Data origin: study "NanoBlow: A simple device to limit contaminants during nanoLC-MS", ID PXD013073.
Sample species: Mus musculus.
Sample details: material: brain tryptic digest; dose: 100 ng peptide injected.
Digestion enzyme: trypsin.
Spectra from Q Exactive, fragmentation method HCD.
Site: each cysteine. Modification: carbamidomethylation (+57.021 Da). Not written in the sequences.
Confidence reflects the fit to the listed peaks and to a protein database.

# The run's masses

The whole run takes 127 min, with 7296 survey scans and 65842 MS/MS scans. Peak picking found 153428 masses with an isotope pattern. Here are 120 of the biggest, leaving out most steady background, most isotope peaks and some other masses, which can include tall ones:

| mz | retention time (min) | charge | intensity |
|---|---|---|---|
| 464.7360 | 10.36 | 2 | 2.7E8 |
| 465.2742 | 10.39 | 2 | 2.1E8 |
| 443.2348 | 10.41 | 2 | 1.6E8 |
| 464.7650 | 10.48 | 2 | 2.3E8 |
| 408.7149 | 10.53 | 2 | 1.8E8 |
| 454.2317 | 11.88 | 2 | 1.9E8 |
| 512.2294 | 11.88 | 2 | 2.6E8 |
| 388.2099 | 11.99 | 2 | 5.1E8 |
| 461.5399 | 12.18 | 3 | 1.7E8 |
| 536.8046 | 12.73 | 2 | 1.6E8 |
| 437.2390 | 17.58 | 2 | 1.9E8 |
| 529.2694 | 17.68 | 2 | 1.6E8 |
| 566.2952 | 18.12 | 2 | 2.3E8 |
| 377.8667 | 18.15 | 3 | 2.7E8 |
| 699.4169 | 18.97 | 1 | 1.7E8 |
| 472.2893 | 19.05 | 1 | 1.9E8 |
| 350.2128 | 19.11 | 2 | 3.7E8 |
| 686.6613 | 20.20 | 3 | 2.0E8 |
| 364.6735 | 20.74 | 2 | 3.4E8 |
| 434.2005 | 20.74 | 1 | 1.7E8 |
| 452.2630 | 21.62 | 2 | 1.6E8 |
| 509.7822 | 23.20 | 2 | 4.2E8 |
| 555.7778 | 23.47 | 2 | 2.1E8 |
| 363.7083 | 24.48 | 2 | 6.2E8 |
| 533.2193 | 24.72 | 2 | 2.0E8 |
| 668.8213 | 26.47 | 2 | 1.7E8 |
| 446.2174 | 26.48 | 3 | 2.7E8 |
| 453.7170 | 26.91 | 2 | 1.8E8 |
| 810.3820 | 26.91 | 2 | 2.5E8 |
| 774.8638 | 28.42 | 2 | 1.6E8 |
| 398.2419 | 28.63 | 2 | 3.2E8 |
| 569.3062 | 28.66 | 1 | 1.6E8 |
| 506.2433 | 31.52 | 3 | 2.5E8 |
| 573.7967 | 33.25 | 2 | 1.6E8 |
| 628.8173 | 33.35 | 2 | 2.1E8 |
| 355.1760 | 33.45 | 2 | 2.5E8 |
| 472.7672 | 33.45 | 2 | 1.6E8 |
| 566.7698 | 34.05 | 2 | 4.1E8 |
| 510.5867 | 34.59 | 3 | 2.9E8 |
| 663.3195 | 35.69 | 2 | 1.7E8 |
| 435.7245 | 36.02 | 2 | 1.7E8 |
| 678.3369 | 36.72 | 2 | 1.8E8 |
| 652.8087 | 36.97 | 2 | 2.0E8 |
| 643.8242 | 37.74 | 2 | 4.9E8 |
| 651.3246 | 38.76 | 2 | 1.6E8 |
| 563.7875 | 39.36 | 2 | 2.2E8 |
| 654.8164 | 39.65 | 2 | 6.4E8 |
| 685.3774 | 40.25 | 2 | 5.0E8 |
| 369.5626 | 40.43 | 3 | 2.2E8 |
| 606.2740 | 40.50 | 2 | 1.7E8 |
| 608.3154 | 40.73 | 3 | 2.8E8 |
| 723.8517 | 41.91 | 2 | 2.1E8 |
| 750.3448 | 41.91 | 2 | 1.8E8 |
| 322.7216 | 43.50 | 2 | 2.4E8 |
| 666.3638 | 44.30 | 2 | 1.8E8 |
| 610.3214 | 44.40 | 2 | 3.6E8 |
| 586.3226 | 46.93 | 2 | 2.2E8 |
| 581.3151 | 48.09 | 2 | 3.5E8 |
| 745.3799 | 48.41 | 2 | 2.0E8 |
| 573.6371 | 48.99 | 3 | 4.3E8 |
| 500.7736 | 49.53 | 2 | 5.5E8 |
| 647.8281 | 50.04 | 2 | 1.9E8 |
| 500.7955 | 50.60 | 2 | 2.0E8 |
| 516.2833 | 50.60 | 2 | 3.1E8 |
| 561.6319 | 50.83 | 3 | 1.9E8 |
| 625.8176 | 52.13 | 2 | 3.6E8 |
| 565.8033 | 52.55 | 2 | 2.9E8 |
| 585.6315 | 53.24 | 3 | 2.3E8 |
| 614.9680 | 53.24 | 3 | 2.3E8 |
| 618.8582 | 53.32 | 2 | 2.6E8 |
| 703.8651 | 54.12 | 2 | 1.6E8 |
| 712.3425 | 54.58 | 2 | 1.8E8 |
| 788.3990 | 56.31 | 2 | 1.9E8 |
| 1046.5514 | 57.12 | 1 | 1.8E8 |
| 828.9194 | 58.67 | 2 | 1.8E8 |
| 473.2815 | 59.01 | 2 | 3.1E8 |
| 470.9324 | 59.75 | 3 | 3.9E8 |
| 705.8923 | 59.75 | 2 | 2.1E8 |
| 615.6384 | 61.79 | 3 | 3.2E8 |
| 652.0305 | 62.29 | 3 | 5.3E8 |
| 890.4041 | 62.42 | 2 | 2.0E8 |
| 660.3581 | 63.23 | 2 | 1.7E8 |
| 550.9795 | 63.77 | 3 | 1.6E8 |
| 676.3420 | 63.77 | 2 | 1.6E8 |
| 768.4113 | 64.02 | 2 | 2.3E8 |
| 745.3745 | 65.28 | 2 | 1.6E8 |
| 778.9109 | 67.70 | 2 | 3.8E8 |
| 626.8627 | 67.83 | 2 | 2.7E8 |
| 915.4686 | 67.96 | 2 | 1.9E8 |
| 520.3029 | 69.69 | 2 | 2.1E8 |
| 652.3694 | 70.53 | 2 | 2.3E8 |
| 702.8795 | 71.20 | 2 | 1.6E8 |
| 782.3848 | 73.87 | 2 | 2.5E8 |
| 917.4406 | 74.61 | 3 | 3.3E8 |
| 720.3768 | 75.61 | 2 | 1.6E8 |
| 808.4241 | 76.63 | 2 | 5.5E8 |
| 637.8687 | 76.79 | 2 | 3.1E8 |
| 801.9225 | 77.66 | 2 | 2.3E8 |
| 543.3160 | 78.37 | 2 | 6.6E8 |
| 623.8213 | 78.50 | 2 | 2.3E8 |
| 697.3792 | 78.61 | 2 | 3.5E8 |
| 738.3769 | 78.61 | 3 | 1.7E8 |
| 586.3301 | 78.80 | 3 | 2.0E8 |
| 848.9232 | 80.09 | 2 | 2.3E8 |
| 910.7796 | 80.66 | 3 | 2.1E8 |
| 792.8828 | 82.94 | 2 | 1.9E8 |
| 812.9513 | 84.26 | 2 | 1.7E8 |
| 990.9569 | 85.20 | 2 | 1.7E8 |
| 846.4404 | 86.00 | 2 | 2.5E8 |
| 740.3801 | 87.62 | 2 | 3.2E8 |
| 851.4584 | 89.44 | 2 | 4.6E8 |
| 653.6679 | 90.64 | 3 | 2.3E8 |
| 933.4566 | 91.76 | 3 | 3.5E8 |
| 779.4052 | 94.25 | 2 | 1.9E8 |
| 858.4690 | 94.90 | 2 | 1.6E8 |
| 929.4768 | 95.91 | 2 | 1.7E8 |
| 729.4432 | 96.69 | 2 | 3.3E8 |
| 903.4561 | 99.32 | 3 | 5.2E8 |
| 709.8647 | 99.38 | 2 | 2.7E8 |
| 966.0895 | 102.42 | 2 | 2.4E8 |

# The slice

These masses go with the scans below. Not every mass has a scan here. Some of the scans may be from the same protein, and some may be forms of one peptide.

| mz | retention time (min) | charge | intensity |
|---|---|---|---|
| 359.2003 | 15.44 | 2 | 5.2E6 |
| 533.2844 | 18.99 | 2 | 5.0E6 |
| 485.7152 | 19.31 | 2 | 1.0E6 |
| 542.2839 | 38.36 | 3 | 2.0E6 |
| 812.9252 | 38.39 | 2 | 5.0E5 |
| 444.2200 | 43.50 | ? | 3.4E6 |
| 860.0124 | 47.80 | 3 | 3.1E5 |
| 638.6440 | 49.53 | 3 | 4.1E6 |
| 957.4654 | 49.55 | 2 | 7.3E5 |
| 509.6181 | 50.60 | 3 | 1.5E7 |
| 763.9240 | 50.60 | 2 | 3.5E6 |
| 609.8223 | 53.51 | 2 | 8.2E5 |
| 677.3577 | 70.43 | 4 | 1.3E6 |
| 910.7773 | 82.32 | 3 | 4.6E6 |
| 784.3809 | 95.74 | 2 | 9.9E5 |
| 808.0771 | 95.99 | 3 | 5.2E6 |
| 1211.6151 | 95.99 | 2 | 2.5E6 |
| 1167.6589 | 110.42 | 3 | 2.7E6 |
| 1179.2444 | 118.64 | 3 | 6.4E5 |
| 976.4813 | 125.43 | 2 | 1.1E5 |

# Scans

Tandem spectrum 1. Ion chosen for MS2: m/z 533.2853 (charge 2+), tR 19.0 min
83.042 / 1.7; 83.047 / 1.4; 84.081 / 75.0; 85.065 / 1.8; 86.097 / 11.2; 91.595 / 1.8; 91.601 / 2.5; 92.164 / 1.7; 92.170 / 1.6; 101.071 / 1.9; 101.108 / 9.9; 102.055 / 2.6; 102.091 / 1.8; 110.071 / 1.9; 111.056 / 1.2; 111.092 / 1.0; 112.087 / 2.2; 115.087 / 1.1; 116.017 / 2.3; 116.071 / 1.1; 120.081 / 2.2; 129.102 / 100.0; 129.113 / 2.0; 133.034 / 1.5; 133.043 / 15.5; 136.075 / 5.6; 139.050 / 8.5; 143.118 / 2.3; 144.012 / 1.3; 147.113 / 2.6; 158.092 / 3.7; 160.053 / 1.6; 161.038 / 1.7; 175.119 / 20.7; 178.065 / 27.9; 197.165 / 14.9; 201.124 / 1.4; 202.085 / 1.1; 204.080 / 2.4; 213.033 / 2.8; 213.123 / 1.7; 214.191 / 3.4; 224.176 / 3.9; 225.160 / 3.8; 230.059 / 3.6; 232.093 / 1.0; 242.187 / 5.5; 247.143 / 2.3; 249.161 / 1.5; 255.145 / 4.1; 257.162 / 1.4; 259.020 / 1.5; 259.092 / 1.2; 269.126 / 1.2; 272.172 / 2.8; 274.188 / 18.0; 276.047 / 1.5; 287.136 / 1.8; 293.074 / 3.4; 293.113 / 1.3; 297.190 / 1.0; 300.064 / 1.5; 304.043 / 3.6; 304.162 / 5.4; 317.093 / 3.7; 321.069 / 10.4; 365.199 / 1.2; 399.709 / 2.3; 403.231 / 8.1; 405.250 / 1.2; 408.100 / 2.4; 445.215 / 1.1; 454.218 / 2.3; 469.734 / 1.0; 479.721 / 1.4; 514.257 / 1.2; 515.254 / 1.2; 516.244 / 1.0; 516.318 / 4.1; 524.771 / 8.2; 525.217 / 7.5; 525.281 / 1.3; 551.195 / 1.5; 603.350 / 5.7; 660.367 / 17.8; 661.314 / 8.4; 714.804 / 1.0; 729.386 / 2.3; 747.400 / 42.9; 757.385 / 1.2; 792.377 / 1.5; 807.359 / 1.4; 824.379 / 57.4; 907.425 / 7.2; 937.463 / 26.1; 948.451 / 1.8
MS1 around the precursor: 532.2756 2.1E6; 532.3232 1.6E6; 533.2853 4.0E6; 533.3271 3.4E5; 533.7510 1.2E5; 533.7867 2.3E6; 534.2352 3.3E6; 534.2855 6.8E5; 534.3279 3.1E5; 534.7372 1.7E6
Top candidate: KIYEEEVR
Conf.: 99%
Ion assignments: [(175.119, "y1+"), (274.188, "y2+"), (403.231, "y3+"), (661.314, "y5+"), (824.379, "y6+"), (937.463, "y7+"), (242.187, "b2+"), (405.250, "b3+"), (792.377, "b6+"), (158.092, "y1-NH3+"), (257.162, "y2-NH3+"), (514.257, "y4-H2O+"), (807.359, "y6-NH3+"), (224.176, "b2-H2O+"), (225.160, "b2-NH3+"), (101.108, "a1+"), (214.191, "a2+"), (524.771, "p-NH3++"), (551.195, "int(YEEE)"), (84.081, "Imm-K-NH3"), (86.097, "Imm-L/I"), (102.055, "Imm-E"), (112.087, "Imm-R-NH3"), (129.113, "Imm-R"), (136.075, "Imm-Y")]
Further peaks fit a co-eluting peptide: CCSGSLVER, charge 2, m/z 534.24; its peaks: y2+ 304.162, b2+ 321.069, b3+ 408.100, y4+ 516.318, y5+ 603.350, y6+ 660.367, y7+ 747.400

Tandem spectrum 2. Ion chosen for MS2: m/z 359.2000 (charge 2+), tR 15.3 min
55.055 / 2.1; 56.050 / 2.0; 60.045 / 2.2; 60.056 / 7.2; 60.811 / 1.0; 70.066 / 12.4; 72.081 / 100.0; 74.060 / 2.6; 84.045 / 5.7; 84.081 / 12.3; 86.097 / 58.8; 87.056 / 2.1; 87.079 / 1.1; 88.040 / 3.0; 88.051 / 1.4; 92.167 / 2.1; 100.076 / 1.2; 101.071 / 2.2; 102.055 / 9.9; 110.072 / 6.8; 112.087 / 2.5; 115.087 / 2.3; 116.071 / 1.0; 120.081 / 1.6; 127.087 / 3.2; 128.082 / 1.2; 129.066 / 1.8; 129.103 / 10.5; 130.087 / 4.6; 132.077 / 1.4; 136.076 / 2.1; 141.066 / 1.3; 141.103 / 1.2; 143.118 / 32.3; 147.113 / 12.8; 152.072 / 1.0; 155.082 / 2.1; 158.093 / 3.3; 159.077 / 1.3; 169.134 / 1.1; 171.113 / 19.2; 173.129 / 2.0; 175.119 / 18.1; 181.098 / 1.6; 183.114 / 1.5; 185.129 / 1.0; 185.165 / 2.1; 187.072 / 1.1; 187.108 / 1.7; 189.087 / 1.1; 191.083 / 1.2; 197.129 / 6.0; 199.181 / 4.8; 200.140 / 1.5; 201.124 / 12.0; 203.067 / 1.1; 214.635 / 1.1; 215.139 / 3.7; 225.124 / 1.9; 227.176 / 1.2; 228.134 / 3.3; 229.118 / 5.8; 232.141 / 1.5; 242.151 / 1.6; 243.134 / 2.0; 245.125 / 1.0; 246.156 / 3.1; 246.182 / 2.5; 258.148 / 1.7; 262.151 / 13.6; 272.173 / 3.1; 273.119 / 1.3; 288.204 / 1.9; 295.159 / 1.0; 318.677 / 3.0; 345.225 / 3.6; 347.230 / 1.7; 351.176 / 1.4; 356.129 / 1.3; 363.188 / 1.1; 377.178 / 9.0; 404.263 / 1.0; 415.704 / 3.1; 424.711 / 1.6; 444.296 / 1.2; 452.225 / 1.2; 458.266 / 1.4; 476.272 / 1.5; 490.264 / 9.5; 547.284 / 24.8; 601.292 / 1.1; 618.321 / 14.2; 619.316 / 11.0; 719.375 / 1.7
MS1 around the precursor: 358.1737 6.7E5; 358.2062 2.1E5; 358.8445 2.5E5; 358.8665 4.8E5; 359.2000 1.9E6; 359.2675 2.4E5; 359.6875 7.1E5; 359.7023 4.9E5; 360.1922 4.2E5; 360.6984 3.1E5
Top candidate: VAGISDR
Conf.: 99%
Ion assignments: [(175.119, "y1+"), (377.178, "y3+"), (490.264, "y4+"), (547.284, "y5+"), (618.321, "y6+"), (171.113, "b2+"), (228.134, "b3+"), (158.093, "y1-NH3+"), (273.119, "y2-NH3+"), (601.292, "y6-NH3+"), (143.118, "a2+"), (200.140, "a3+"), (101.071, "int(AG-CO)"), (129.066, "int(AG)"), (173.129, "int(IS-CO)"), (183.114, "int(IS-H2O)"), (201.124, "int(IS)"), (203.067, "int(SD)"), (242.151, "int(AGI)"), (258.148, "int(GIS)"), (60.045, "Imm-S"), (72.081, "Imm-V"), (86.097, "Imm-L/I"), (88.040, "Imm-D"), (112.087, "Imm-R-NH3")]

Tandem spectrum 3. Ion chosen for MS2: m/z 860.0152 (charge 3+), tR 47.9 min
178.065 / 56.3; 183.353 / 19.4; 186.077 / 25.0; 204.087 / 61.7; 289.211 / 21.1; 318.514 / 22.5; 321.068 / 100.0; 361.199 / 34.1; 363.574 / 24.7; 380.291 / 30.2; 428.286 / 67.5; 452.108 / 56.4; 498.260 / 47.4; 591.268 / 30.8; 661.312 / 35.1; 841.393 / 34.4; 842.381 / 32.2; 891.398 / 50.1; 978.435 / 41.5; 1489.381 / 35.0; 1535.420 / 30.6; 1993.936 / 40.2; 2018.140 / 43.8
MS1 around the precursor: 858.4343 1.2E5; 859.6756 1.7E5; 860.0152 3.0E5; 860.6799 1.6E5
Top candidate: CCMETNSLGNTSDESETYHWR with an M+1 precursor
Conf.: 80%
Other candidates: anything else (20%)
Ion assignments: [(361.199, "y2+"), (498.260, "y3+"), (661.312, "y4+"), (891.398, "y6+"), (978.435, "y7+"), (321.068, "b2+"), (452.108, "b3+")]

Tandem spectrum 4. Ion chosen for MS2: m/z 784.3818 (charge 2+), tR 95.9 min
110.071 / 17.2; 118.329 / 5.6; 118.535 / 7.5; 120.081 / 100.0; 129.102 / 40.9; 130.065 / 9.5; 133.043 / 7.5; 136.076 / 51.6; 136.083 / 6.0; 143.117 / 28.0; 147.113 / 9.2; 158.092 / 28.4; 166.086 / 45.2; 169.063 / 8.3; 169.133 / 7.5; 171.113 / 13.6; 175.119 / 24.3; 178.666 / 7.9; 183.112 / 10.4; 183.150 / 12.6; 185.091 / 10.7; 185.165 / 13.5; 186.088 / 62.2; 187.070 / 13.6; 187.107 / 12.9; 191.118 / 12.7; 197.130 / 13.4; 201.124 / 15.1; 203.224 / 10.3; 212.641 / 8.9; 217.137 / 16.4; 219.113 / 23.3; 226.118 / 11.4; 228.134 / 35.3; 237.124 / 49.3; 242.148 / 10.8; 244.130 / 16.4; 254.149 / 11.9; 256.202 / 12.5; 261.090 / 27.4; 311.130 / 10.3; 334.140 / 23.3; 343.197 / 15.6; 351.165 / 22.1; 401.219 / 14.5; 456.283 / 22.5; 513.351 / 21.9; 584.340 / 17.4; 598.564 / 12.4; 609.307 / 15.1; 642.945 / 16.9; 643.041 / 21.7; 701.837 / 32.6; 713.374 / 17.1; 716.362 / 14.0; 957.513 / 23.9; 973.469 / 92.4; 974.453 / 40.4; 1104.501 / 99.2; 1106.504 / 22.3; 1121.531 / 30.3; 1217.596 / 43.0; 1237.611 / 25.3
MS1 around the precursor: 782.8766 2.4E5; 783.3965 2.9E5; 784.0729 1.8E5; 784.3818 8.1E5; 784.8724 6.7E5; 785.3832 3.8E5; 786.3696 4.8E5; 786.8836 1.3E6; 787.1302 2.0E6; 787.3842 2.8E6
Top candidate: KDVLQEMEMLNAF
Conf.: 99%
Ion assignments: [(166.086, "y1+"), (237.124, "y2+"), (351.165, "y3+"), (244.130, "b2+"), (343.197, "b3+"), (456.283, "b4+"), (584.340, "b5+"), (713.374, "b6+"), (973.469, "b8+"), (1104.501, "b9+"), (1217.596, "b10+"), (609.307, "b10++"), (701.837, "b12++"), (219.113, "y2-H2O+"), (334.140, "y3-NH3+"), (226.118, "b2-H2O+"), (158.092, "int(NA-CO)"), (186.088, "int(NA)"), (228.134, "int(LN)"), (242.148, "int(LQ)"), (261.090, "int(EM)"), (120.081, "Imm-F")]

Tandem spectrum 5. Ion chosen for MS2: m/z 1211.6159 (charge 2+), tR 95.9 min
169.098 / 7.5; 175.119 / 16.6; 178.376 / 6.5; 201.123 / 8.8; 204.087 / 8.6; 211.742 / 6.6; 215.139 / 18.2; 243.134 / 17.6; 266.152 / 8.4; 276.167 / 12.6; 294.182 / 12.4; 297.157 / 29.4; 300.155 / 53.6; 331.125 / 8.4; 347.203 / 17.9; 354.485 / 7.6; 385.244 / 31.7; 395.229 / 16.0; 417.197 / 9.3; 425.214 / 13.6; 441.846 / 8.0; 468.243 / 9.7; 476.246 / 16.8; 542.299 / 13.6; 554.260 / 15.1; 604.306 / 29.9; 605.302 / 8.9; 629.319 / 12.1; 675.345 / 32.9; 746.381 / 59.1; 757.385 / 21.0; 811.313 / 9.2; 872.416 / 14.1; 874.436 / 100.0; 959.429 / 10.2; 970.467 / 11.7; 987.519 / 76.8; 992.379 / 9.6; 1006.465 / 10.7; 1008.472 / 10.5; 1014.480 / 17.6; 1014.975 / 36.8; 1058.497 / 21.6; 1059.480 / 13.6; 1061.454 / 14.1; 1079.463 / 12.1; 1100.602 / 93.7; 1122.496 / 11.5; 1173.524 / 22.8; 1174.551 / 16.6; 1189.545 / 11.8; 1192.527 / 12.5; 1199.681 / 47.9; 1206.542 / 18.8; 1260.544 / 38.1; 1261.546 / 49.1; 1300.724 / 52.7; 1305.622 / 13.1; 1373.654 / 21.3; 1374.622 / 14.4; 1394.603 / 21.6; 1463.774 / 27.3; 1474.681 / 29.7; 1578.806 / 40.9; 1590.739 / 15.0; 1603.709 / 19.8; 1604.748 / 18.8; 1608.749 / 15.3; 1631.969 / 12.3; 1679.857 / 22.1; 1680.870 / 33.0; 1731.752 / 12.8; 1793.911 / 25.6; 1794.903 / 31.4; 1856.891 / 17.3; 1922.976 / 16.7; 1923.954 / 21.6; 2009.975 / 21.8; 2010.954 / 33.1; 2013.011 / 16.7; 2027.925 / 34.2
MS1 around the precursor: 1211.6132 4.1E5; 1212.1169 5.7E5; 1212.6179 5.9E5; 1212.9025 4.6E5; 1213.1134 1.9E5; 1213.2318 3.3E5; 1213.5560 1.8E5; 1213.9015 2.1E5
Top candidate: LEGLSENTDYTVLLQAAQEATR
Conf.: 99%
Ion assignments: [(175.119, "y1+"), (276.167, "y2+"), (347.203, "y3+"), (476.246, "y4+"), (604.306, "y5+"), (675.345, "y6+"), (746.381, "y7+"), (874.436, "y8+"), (987.519, "y9+"), (1100.602, "y10+"), (1199.681, "y11+"), (1300.724, "y12+"), (1463.774, "y13+"), (1578.806, "y14+"), (1679.857, "y15+"), (1793.911, "y16+"), (1922.976, "y17+"), (2009.975, "y18+"), (243.134, "b2+"), (300.155, "b3+"), (629.319, "b6+"), (959.429, "b9+"), (1122.496, "b10+"), (395.229, "b4-H2O+"), (215.139, "a2+"), (201.123, "int(LS)"), (331.125, "int(SEN)"), (1680.870, "y15+ isotope"), (1794.903, "y16+ isotope")]

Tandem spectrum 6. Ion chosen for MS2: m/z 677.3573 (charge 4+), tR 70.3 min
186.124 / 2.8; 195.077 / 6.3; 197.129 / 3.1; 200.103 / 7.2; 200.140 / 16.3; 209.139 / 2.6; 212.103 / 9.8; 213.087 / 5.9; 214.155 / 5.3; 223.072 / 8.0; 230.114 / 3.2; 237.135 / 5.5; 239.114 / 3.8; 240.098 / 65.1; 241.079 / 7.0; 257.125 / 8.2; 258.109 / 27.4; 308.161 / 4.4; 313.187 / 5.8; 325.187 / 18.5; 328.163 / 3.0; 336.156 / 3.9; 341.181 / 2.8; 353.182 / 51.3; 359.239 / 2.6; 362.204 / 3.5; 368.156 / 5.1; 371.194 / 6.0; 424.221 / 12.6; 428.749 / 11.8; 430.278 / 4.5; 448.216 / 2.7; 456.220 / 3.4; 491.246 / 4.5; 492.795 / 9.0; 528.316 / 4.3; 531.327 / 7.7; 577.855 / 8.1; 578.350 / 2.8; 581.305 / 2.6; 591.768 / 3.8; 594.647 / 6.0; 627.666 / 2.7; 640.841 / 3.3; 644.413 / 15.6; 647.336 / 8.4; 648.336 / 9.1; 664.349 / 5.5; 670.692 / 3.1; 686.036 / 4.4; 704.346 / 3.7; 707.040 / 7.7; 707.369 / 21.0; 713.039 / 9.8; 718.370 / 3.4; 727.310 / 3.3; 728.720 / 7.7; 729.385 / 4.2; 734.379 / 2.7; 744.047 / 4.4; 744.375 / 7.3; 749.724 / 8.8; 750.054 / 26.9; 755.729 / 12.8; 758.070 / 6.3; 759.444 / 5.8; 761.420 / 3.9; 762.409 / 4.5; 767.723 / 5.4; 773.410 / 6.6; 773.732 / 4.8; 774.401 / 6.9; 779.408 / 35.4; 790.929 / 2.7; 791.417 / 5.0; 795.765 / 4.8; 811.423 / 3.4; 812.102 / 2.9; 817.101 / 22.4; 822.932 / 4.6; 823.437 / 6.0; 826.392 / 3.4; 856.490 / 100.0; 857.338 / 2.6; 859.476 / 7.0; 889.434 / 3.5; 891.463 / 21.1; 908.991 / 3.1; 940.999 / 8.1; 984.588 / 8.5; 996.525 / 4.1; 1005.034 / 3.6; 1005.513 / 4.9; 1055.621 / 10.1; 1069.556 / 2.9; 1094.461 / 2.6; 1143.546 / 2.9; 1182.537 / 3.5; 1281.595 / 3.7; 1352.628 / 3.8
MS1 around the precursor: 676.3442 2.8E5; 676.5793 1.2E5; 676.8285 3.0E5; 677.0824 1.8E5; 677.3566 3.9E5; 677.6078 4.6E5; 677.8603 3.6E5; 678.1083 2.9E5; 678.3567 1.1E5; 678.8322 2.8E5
Top candidate: EQLAQQQVHVEM(ox)DVAKPDLTAALR
Conf.: 99%
Ion assignments: [(359.239, "y3+"), (430.278, "y4+"), (531.327, "y5+"), (644.413, "y6+"), (759.444, "y7+"), (856.490, "y8+"), (428.749, "y8++"), (984.588, "y9+"), (492.795, "y9++"), (1055.621, "y10+"), (528.316, "y10++"), (577.855, "y11++"), (773.410, "y14++"), (822.932, "y15++"), (891.463, "y16++"), (594.647, "y16+++"), (940.999, "y17++"), (627.666, "y17+++"), (1005.034, "y18++"), (713.039, "y19+++"), (755.729, "y20+++"), (779.408, "y21+++"), (817.101, "y22+++"), (258.109, "b2+"), (371.194, "b3+"), (826.392, "b7+"), (581.305, "b10++"), (996.525, "y18-NH3++"), (240.098, "b2-H2O+"), (241.079, "b2-NH3+"), (353.182, "b3-H2O+"), (424.221, "b4-H2O+"), (230.114, "a2+"), (200.103, "int(AQ)"), (200.140, "int(AK)"), (209.139, "int(VH-CO)"), (213.087, "int(PD)"), (237.135, "int(VH)"), (257.125, "int(QQ)"), (313.187, "int(QLA)"), (328.163, "int(AQQ)"), (341.181, "int(KPD)"), (456.220, "int(AQQQ)"), (823.437, "y15++ isotope")]

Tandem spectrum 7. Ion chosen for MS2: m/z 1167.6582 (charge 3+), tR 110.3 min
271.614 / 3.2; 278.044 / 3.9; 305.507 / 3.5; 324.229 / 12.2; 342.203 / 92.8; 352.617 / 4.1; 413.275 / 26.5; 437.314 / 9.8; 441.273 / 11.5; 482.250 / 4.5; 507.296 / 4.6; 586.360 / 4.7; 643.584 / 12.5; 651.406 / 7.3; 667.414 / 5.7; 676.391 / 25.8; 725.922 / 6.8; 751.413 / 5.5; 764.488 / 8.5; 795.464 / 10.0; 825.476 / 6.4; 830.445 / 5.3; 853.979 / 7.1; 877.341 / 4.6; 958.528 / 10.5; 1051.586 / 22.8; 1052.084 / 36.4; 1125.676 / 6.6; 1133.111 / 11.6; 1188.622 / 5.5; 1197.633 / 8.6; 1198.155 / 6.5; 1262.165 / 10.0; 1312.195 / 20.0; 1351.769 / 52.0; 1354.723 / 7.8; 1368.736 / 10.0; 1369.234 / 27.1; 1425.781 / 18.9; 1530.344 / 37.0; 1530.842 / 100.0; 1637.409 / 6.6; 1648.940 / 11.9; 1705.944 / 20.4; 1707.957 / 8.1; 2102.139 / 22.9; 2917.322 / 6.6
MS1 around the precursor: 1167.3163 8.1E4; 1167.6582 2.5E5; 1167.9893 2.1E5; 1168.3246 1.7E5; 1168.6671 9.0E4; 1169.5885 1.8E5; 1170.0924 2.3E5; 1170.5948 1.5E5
Top candidate: LLDVPILLTEQYPEGLGPTVPELGAQGIRPVSK with an M+1 precursor
Conf.: 70%
Other candidates: LLDVPILLTEQ(deam)YPEGLGPTVPELGAQGIRPVSK (20%)
Deamidation and a 13C precursor both add about 1 Da.
Ion assignments for the first candidate: [(586.360, "y5+"), (1125.676, "y11+"), (1351.769, "y13+"), (676.391, "y13++"), (725.922, "y14++"), (1648.940, "y16+"), (1705.944, "y17+"), (2102.139, "y21+"), (1051.586, "y21++"), (1133.111, "y22++"), (1312.195, "y25++"), (1368.736, "y26++"), (1530.344, "y29++"), (1637.409, "y31++"), (342.203, "b3+"), (441.273, "b4+"), (651.406, "b6+"), (764.488, "b7+"), (1188.622, "y23-NH3++"), (413.275, "a4+"), (324.229, "int(PIL)"), (437.314, "int(PILL)"), (1052.084, "y21++ isotope"), (1369.234, "y26++ isotope"), (1530.842, "y29++ isotope")]

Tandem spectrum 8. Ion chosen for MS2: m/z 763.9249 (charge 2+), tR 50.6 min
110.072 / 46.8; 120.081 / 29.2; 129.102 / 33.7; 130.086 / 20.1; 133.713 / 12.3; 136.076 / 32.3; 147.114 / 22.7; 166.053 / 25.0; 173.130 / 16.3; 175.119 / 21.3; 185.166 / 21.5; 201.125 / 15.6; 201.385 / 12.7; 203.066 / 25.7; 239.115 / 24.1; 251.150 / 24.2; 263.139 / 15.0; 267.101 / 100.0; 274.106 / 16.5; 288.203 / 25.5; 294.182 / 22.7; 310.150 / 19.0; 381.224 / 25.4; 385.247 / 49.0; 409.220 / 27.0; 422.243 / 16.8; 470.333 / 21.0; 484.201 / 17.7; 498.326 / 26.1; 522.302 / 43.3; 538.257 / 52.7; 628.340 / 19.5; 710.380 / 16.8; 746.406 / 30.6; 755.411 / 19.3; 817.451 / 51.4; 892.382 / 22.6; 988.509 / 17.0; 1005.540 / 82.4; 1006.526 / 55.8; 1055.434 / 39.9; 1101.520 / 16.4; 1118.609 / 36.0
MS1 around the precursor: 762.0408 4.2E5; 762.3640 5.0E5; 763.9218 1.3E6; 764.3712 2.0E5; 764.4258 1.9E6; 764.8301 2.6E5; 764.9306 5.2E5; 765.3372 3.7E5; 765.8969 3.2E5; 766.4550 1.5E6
Top candidate: VATHLSTPQGLQFK
Conf.: 99%
Ion assignments: [(147.114, "y1+"), (294.182, "y2+"), (422.243, "y3+"), (817.451, "y7+"), (1005.540, "y9+"), (1118.609, "y10+"), (628.340, "y11++"), (409.220, "b4+"), (522.302, "b5+"), (710.380, "b7+"), (129.102, "y1-H2O+"), (130.086, "y1-NH3+"), (988.509, "y9-NH3+"), (381.224, "a4+"), (755.411, "p-NH3++"), (310.150, "int(ATH)"), (110.072, "Imm-H"), (120.081, "Imm-F")]

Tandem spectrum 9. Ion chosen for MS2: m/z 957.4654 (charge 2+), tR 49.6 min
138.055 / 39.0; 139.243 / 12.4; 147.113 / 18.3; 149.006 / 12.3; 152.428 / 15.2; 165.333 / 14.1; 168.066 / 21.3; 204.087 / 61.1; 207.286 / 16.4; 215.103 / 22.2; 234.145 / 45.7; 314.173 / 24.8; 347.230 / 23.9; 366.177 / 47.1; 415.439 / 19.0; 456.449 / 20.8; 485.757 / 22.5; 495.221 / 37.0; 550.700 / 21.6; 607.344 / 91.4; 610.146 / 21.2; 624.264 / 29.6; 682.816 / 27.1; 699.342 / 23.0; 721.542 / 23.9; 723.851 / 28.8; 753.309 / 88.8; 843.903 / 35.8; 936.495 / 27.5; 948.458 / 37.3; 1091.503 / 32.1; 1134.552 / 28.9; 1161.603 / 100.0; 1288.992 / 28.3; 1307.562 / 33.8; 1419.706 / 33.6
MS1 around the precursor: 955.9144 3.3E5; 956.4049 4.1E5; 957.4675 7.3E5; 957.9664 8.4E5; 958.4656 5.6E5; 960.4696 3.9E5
Top candidate: LDHEEEPQLSEPYLSK
Conf.: 99%
Ion assignments: [(147.113, "y1+"), (234.145, "y2+"), (347.230, "y3+"), (607.344, "y5+"), (936.495, "y8+"), (1161.603, "y10+"), (1419.706, "y12+"), (366.177, "b3+"), (495.221, "b4+"), (624.264, "b5+"), (753.309, "b6+"), (1091.503, "b9+"), (1307.562, "b11+"), (948.458, "p-H2O++")]

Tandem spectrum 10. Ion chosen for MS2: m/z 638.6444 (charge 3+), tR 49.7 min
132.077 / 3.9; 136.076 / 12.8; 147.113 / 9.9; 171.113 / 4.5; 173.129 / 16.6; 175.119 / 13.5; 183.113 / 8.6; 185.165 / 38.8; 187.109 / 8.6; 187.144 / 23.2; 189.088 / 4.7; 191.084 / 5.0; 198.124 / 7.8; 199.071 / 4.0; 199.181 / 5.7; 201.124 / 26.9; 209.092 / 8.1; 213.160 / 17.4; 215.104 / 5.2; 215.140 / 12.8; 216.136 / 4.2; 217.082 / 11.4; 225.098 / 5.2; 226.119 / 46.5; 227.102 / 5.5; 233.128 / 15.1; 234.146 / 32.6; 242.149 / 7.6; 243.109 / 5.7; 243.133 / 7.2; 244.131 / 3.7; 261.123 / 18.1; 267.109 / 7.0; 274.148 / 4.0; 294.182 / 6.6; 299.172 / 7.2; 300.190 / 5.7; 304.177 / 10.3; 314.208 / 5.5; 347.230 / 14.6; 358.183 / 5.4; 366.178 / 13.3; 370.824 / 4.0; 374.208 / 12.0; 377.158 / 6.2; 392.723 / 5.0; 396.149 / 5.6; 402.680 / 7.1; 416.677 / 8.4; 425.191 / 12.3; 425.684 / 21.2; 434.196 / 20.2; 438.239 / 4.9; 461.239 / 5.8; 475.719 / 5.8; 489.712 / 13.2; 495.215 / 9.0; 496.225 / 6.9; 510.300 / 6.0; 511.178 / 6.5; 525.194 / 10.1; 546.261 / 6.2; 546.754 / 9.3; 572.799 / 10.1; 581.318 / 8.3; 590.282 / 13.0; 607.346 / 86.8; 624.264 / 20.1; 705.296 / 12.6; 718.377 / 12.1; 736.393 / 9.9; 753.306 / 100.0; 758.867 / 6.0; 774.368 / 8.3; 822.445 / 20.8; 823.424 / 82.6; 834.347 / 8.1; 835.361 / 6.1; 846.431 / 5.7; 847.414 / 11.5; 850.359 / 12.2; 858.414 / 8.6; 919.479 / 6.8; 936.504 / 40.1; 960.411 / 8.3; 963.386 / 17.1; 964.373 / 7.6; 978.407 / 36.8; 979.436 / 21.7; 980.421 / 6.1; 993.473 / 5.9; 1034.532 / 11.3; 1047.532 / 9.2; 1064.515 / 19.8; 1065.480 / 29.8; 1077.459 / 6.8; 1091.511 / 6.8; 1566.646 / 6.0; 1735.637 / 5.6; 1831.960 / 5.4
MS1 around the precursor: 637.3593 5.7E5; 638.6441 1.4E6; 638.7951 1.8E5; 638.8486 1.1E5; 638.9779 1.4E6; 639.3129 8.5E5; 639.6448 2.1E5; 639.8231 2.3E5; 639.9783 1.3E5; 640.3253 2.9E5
Same neutral mass as scan 9, in a different charge state and at about the same time. Shared peaks include that scan's b5+, b6+, b9+, y1+, y2+, y3+, y5+ and y8+.
Top candidate: LDHEEEPQLSEPYLSK
Conf.: 99%
Ion assignments: [(147.113, "y1+"), (234.146, "y2+"), (347.230, "y3+"), (510.300, "y4+"), (607.346, "y5+"), (304.177, "y5++"), (736.393, "y6+"), (823.424, "y7+"), (936.504, "y8+"), (581.318, "y10++"), (366.178, "b3+"), (495.215, "b4+"), (624.264, "b5+"), (753.306, "b6+"), (377.158, "b6++"), (850.359, "b7+"), (425.684, "b7++"), (978.407, "b8+"), (489.712, "b8++"), (1091.511, "b9+"), (546.261, "b9++"), (216.136, "y2-H2O+"), (718.377, "y6-H2O+"), (919.479, "y8-NH3+"), (1047.532, "y9-NH3+"), (572.799, "y10-NH3++"), (416.677, "b7-H2O++"), (960.411, "b8-H2O+"), (201.124, "a2+"), (189.088, "int(SE-CO)"), (198.124, "int(PQ-CO)"), (199.071, "int(SE-H2O)"), (209.092, "int(EP-H2O)"), (217.082, "int(SE)"), (226.119, "int(PQ)"), (227.102, "int(EP)"), (233.128, "int(PY-CO)"), (242.149, "int(QL)"), (261.123, "int(PY)"), (267.109, "int(HE)"), (374.208, "int(PYL)"), (461.239, "int(PYLS)"), (511.178, "int(DHEE)"), (525.194, "int(HEEE)"), (136.076, "Imm-Y")]

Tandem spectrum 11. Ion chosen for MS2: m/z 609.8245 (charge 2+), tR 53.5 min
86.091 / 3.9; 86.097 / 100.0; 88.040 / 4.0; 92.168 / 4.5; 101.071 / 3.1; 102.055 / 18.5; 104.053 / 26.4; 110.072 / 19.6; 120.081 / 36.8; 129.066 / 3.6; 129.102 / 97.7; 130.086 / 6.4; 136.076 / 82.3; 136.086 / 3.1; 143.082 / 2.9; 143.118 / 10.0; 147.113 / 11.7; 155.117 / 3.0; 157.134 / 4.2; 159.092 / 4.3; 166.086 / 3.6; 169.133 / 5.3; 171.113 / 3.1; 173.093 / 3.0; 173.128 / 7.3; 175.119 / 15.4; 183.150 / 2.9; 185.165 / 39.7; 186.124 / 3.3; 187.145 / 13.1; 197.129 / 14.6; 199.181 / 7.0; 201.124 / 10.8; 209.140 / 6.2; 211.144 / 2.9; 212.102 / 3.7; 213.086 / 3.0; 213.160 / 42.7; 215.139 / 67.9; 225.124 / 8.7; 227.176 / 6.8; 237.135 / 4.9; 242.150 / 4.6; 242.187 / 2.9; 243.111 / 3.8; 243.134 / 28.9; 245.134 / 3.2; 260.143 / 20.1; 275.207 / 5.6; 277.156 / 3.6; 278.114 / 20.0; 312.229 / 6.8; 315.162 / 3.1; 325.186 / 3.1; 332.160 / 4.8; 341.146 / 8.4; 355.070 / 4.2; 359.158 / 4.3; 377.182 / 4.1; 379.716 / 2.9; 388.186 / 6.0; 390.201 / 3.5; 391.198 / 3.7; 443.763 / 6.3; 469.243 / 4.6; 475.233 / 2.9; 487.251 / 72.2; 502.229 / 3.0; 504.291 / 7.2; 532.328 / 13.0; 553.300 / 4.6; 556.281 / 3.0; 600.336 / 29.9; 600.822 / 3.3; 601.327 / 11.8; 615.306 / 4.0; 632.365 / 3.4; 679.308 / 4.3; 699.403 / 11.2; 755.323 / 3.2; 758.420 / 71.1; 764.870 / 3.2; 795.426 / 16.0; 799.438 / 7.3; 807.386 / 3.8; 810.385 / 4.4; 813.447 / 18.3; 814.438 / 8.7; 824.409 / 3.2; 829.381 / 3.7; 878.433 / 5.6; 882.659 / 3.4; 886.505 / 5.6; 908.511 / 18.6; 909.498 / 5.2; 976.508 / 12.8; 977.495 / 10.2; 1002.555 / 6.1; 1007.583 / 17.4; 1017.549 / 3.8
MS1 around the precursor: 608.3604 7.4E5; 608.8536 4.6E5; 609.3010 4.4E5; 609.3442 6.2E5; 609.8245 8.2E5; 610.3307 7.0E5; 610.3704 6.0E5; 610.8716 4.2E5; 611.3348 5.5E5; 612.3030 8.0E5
Top candidate: ELYNVLPGGEK
Conf.: 99%
Ion assignments: [(147.113, "y1+"), (390.201, "y4+"), (487.251, "y5+"), (600.336, "y6+"), (699.403, "y7+"), (813.447, "y8+"), (976.508, "y9+"), (243.134, "b2+"), (129.102, "y1-H2O+"), (130.086, "y1-NH3+"), (469.243, "y5-H2O+"), (225.124, "b2-H2O+"), (388.186, "b3-H2O+"), (502.229, "b4-H2O+"), (102.055, "a1+"), (215.139, "a2+"), (600.822, "p-H2O++"), (212.102, "int(PGG)"), (325.186, "int(LPGG)"), (341.146, "int(PGGE)"), (377.182, "int(YNV)"), (391.198, "int(LYN)"), (86.097, "Imm-L/I"), (136.076, "Imm-Y")]

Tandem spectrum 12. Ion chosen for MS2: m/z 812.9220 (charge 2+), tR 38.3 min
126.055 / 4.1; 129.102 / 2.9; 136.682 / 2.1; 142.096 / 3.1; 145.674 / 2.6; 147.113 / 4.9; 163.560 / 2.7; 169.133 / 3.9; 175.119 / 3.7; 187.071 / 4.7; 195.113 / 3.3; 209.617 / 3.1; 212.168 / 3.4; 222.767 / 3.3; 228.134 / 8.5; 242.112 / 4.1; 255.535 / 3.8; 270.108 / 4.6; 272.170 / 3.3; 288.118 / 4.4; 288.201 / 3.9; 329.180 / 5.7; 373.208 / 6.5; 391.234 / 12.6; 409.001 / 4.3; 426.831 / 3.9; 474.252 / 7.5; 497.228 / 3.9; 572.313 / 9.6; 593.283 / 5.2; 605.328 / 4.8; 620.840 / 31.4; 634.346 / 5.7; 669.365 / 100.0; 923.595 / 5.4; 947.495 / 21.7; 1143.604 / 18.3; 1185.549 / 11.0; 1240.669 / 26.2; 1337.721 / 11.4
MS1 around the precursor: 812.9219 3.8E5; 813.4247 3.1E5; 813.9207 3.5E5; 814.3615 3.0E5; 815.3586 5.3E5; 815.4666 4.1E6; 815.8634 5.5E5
Top candidate: DATPPPVPAERPSYK
Conf.: 90%
Ion assignments: [(147.113, "y1+"), (947.495, "y8+"), (474.252, "y8++"), (572.313, "y10++"), (1240.669, "y11+"), (620.840, "y11++"), (1337.721, "y12+"), (669.365, "y12++"), (187.071, "b2+"), (288.118, "b3+"), (129.102, "y1-H2O+"), (270.108, "b3-H2O+"), (195.113, "int(PP)"), (391.234, "int(PPPV)")]

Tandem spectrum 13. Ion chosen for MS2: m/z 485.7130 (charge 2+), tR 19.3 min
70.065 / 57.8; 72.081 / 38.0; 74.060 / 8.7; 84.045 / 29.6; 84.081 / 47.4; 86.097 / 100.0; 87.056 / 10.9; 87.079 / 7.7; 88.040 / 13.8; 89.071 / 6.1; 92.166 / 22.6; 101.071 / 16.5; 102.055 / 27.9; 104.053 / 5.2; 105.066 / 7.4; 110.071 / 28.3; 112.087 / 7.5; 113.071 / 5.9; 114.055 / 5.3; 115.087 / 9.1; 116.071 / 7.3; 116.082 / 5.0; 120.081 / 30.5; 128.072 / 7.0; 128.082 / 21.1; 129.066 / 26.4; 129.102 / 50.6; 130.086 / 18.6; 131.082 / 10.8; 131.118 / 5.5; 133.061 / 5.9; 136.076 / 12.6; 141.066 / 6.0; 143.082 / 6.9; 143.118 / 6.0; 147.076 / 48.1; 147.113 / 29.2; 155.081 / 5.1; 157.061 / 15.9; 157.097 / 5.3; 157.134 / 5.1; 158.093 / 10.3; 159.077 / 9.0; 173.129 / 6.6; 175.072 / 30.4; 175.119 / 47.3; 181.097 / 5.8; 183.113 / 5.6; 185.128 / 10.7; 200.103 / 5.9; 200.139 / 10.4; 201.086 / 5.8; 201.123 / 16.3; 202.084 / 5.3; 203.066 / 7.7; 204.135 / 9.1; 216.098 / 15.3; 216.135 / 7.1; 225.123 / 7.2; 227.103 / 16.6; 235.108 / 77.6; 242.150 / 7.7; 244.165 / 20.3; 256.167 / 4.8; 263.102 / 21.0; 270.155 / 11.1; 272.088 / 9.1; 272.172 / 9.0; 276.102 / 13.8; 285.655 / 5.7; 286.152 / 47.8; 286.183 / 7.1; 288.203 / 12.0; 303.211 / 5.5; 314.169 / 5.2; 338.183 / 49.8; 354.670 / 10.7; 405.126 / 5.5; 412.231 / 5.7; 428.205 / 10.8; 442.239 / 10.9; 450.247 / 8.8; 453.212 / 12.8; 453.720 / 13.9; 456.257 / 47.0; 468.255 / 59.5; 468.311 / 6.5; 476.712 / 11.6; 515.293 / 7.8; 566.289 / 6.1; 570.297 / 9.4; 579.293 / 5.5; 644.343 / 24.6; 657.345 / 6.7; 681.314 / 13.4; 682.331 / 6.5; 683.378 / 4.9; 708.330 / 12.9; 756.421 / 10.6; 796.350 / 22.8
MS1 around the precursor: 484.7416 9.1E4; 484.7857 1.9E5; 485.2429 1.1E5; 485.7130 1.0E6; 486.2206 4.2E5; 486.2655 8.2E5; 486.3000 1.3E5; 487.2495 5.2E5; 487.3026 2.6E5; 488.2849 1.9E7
Top candidate: SSDDIDYR
Conf.: 99%
Ion assignments: [(175.119, "y1+"), (338.183, "y2+"), (453.212, "y3+"), (566.289, "y4+"), (681.314, "y5+"), (796.350, "y6+"), (175.072, "b2+"), (405.126, "b4+"), (158.093, "y1-NH3+"), (157.061, "b2-H2O+"), (272.088, "b3-H2O+"), (147.076, "a2+"), (86.097, "Imm-L/I"), (88.040, "Imm-D"), (112.087, "Imm-R-NH3"), (136.076, "Imm-Y")]

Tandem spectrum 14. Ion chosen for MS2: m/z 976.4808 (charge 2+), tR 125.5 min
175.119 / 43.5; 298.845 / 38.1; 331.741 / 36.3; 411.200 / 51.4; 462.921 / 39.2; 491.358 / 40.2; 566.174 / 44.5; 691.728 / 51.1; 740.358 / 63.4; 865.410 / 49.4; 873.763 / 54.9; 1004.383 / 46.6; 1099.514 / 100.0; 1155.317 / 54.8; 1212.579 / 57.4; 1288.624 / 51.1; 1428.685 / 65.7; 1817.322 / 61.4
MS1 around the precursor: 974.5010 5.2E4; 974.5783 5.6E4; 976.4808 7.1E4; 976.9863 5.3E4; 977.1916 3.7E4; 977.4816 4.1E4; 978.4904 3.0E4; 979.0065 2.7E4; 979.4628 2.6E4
Top candidate: (pyro)-QWLIDTLYAFNSGAVDR
Conf.: 90%
Ion assignments: [(175.119, "y1+"), (865.410, "y8+"), (1099.514, "y10+"), (1212.579, "y11+"), (1428.685, "y13+"), (411.200, "b3+"), (740.358, "b6+")]

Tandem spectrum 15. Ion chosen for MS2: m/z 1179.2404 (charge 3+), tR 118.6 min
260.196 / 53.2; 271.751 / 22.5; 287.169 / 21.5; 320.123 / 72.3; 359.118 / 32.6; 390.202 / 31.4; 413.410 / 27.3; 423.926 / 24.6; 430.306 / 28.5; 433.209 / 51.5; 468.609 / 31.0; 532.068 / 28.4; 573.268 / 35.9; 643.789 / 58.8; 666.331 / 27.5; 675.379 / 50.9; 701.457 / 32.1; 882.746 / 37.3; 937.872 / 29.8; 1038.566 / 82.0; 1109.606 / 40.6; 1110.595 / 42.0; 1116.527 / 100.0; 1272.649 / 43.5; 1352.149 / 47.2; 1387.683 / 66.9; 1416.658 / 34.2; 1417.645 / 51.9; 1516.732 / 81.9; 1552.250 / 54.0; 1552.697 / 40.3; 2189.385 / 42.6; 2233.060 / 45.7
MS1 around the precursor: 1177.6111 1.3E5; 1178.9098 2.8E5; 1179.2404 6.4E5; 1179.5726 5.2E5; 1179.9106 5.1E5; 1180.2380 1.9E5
Top candidate: GDFLASLEN(deam)DIKPAFGTNQEDYASYIMNGIIK
Conf.: 70%
Other candidates: GDFLASLENDIKPAFGTN(deam)QEDYASYIMNGIIK (10%); anything else (20%)
Positional isomers that this scan does not fully resolve.
Ion assignments for the first candidate: [(260.196, "y2+"), (430.306, "y4+"), (675.379, "y6+"), (1038.566, "y9+"), (1109.606, "y10+"), (1272.649, "y11+"), (1387.683, "y12+"), (1516.732, "y13+"), (1116.527, "y20++"), (1352.149, "y24++"), (1416.658, "y25++"), (1552.250, "y28++"), (320.123, "b3+"), (433.209, "b4+"), (573.268, "b6-H2O+")]

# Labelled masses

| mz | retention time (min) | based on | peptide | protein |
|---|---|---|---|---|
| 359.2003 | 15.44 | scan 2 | VAGISDR | Tnr |
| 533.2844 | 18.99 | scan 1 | KIYEEEVR | Gfap |
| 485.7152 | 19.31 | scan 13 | SSDDIDYR | Dmxl2 |
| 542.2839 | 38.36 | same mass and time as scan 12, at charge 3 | DATPPPVPAERPSYK | Dmxl2 |
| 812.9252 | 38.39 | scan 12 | DATPPPVPAERPSYK | Dmxl2 |
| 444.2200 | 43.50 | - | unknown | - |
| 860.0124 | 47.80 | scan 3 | CCMETNSLGNTSDESETYHWR with an M+1 precursor (uncertain) | Dmxl2, if the peptide is right |
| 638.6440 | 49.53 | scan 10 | LDHEEEPQLSEPYLSK | Gdap1l1 |
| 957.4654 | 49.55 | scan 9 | LDHEEEPQLSEPYLSK | Gdap1l1 |
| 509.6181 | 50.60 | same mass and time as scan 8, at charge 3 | VATHLSTPQGLQFK | Tnr |
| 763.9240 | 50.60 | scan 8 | VATHLSTPQGLQFK | Tnr |
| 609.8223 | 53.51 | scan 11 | ELYNVLPGGEK | Fbxl16 |
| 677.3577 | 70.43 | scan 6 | EQLAQQQVHVEM(ox)DVAKPDLTAALR | Gfap |
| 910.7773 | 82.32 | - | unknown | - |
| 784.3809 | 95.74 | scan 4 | KDVLQEMEMLNAF | Nsf |
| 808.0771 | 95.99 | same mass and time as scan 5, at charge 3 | LEGLSENTDYTVLLQAAQEATR | Tnr |
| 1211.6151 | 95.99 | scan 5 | LEGLSENTDYTVLLQAAQEATR | Tnr |
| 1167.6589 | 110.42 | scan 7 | LLDVPILLTEQYPEGLGPTVPELGAQGIRPVSK with an M+1 precursor (uncertain) | Isoc2a |
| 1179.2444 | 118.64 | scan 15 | GDFLASLEN(deam)DIKPAFGTNQEDYASYIMNGIIK (uncertain) | Nsf, if the peptide is right |
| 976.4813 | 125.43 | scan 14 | (pyro)-QWLIDTLYAFNSGAVDR | Psmd13 |

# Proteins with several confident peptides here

- Scans 1 and 6: 2 peptides of Glial fibrillary acidic protein (Gfap, P03995). These scans cover residues 199-206 and 210-233 of its 430 residues.
- Scans 2, 5 and 8: 3 peptides of Tenascin-R (Tnr, Q8BYI9). These scans cover residues 334-340, 411-424 and 1096-1117 of its 1358 residues.
- Scans 12 and 13: 2 peptides of DmX-like protein 2 (Dmxl2, Q8BPN8). These scans cover residues 2427-2441 and 2707-2714 of its 3032 residues. Scan 3 may belong here too.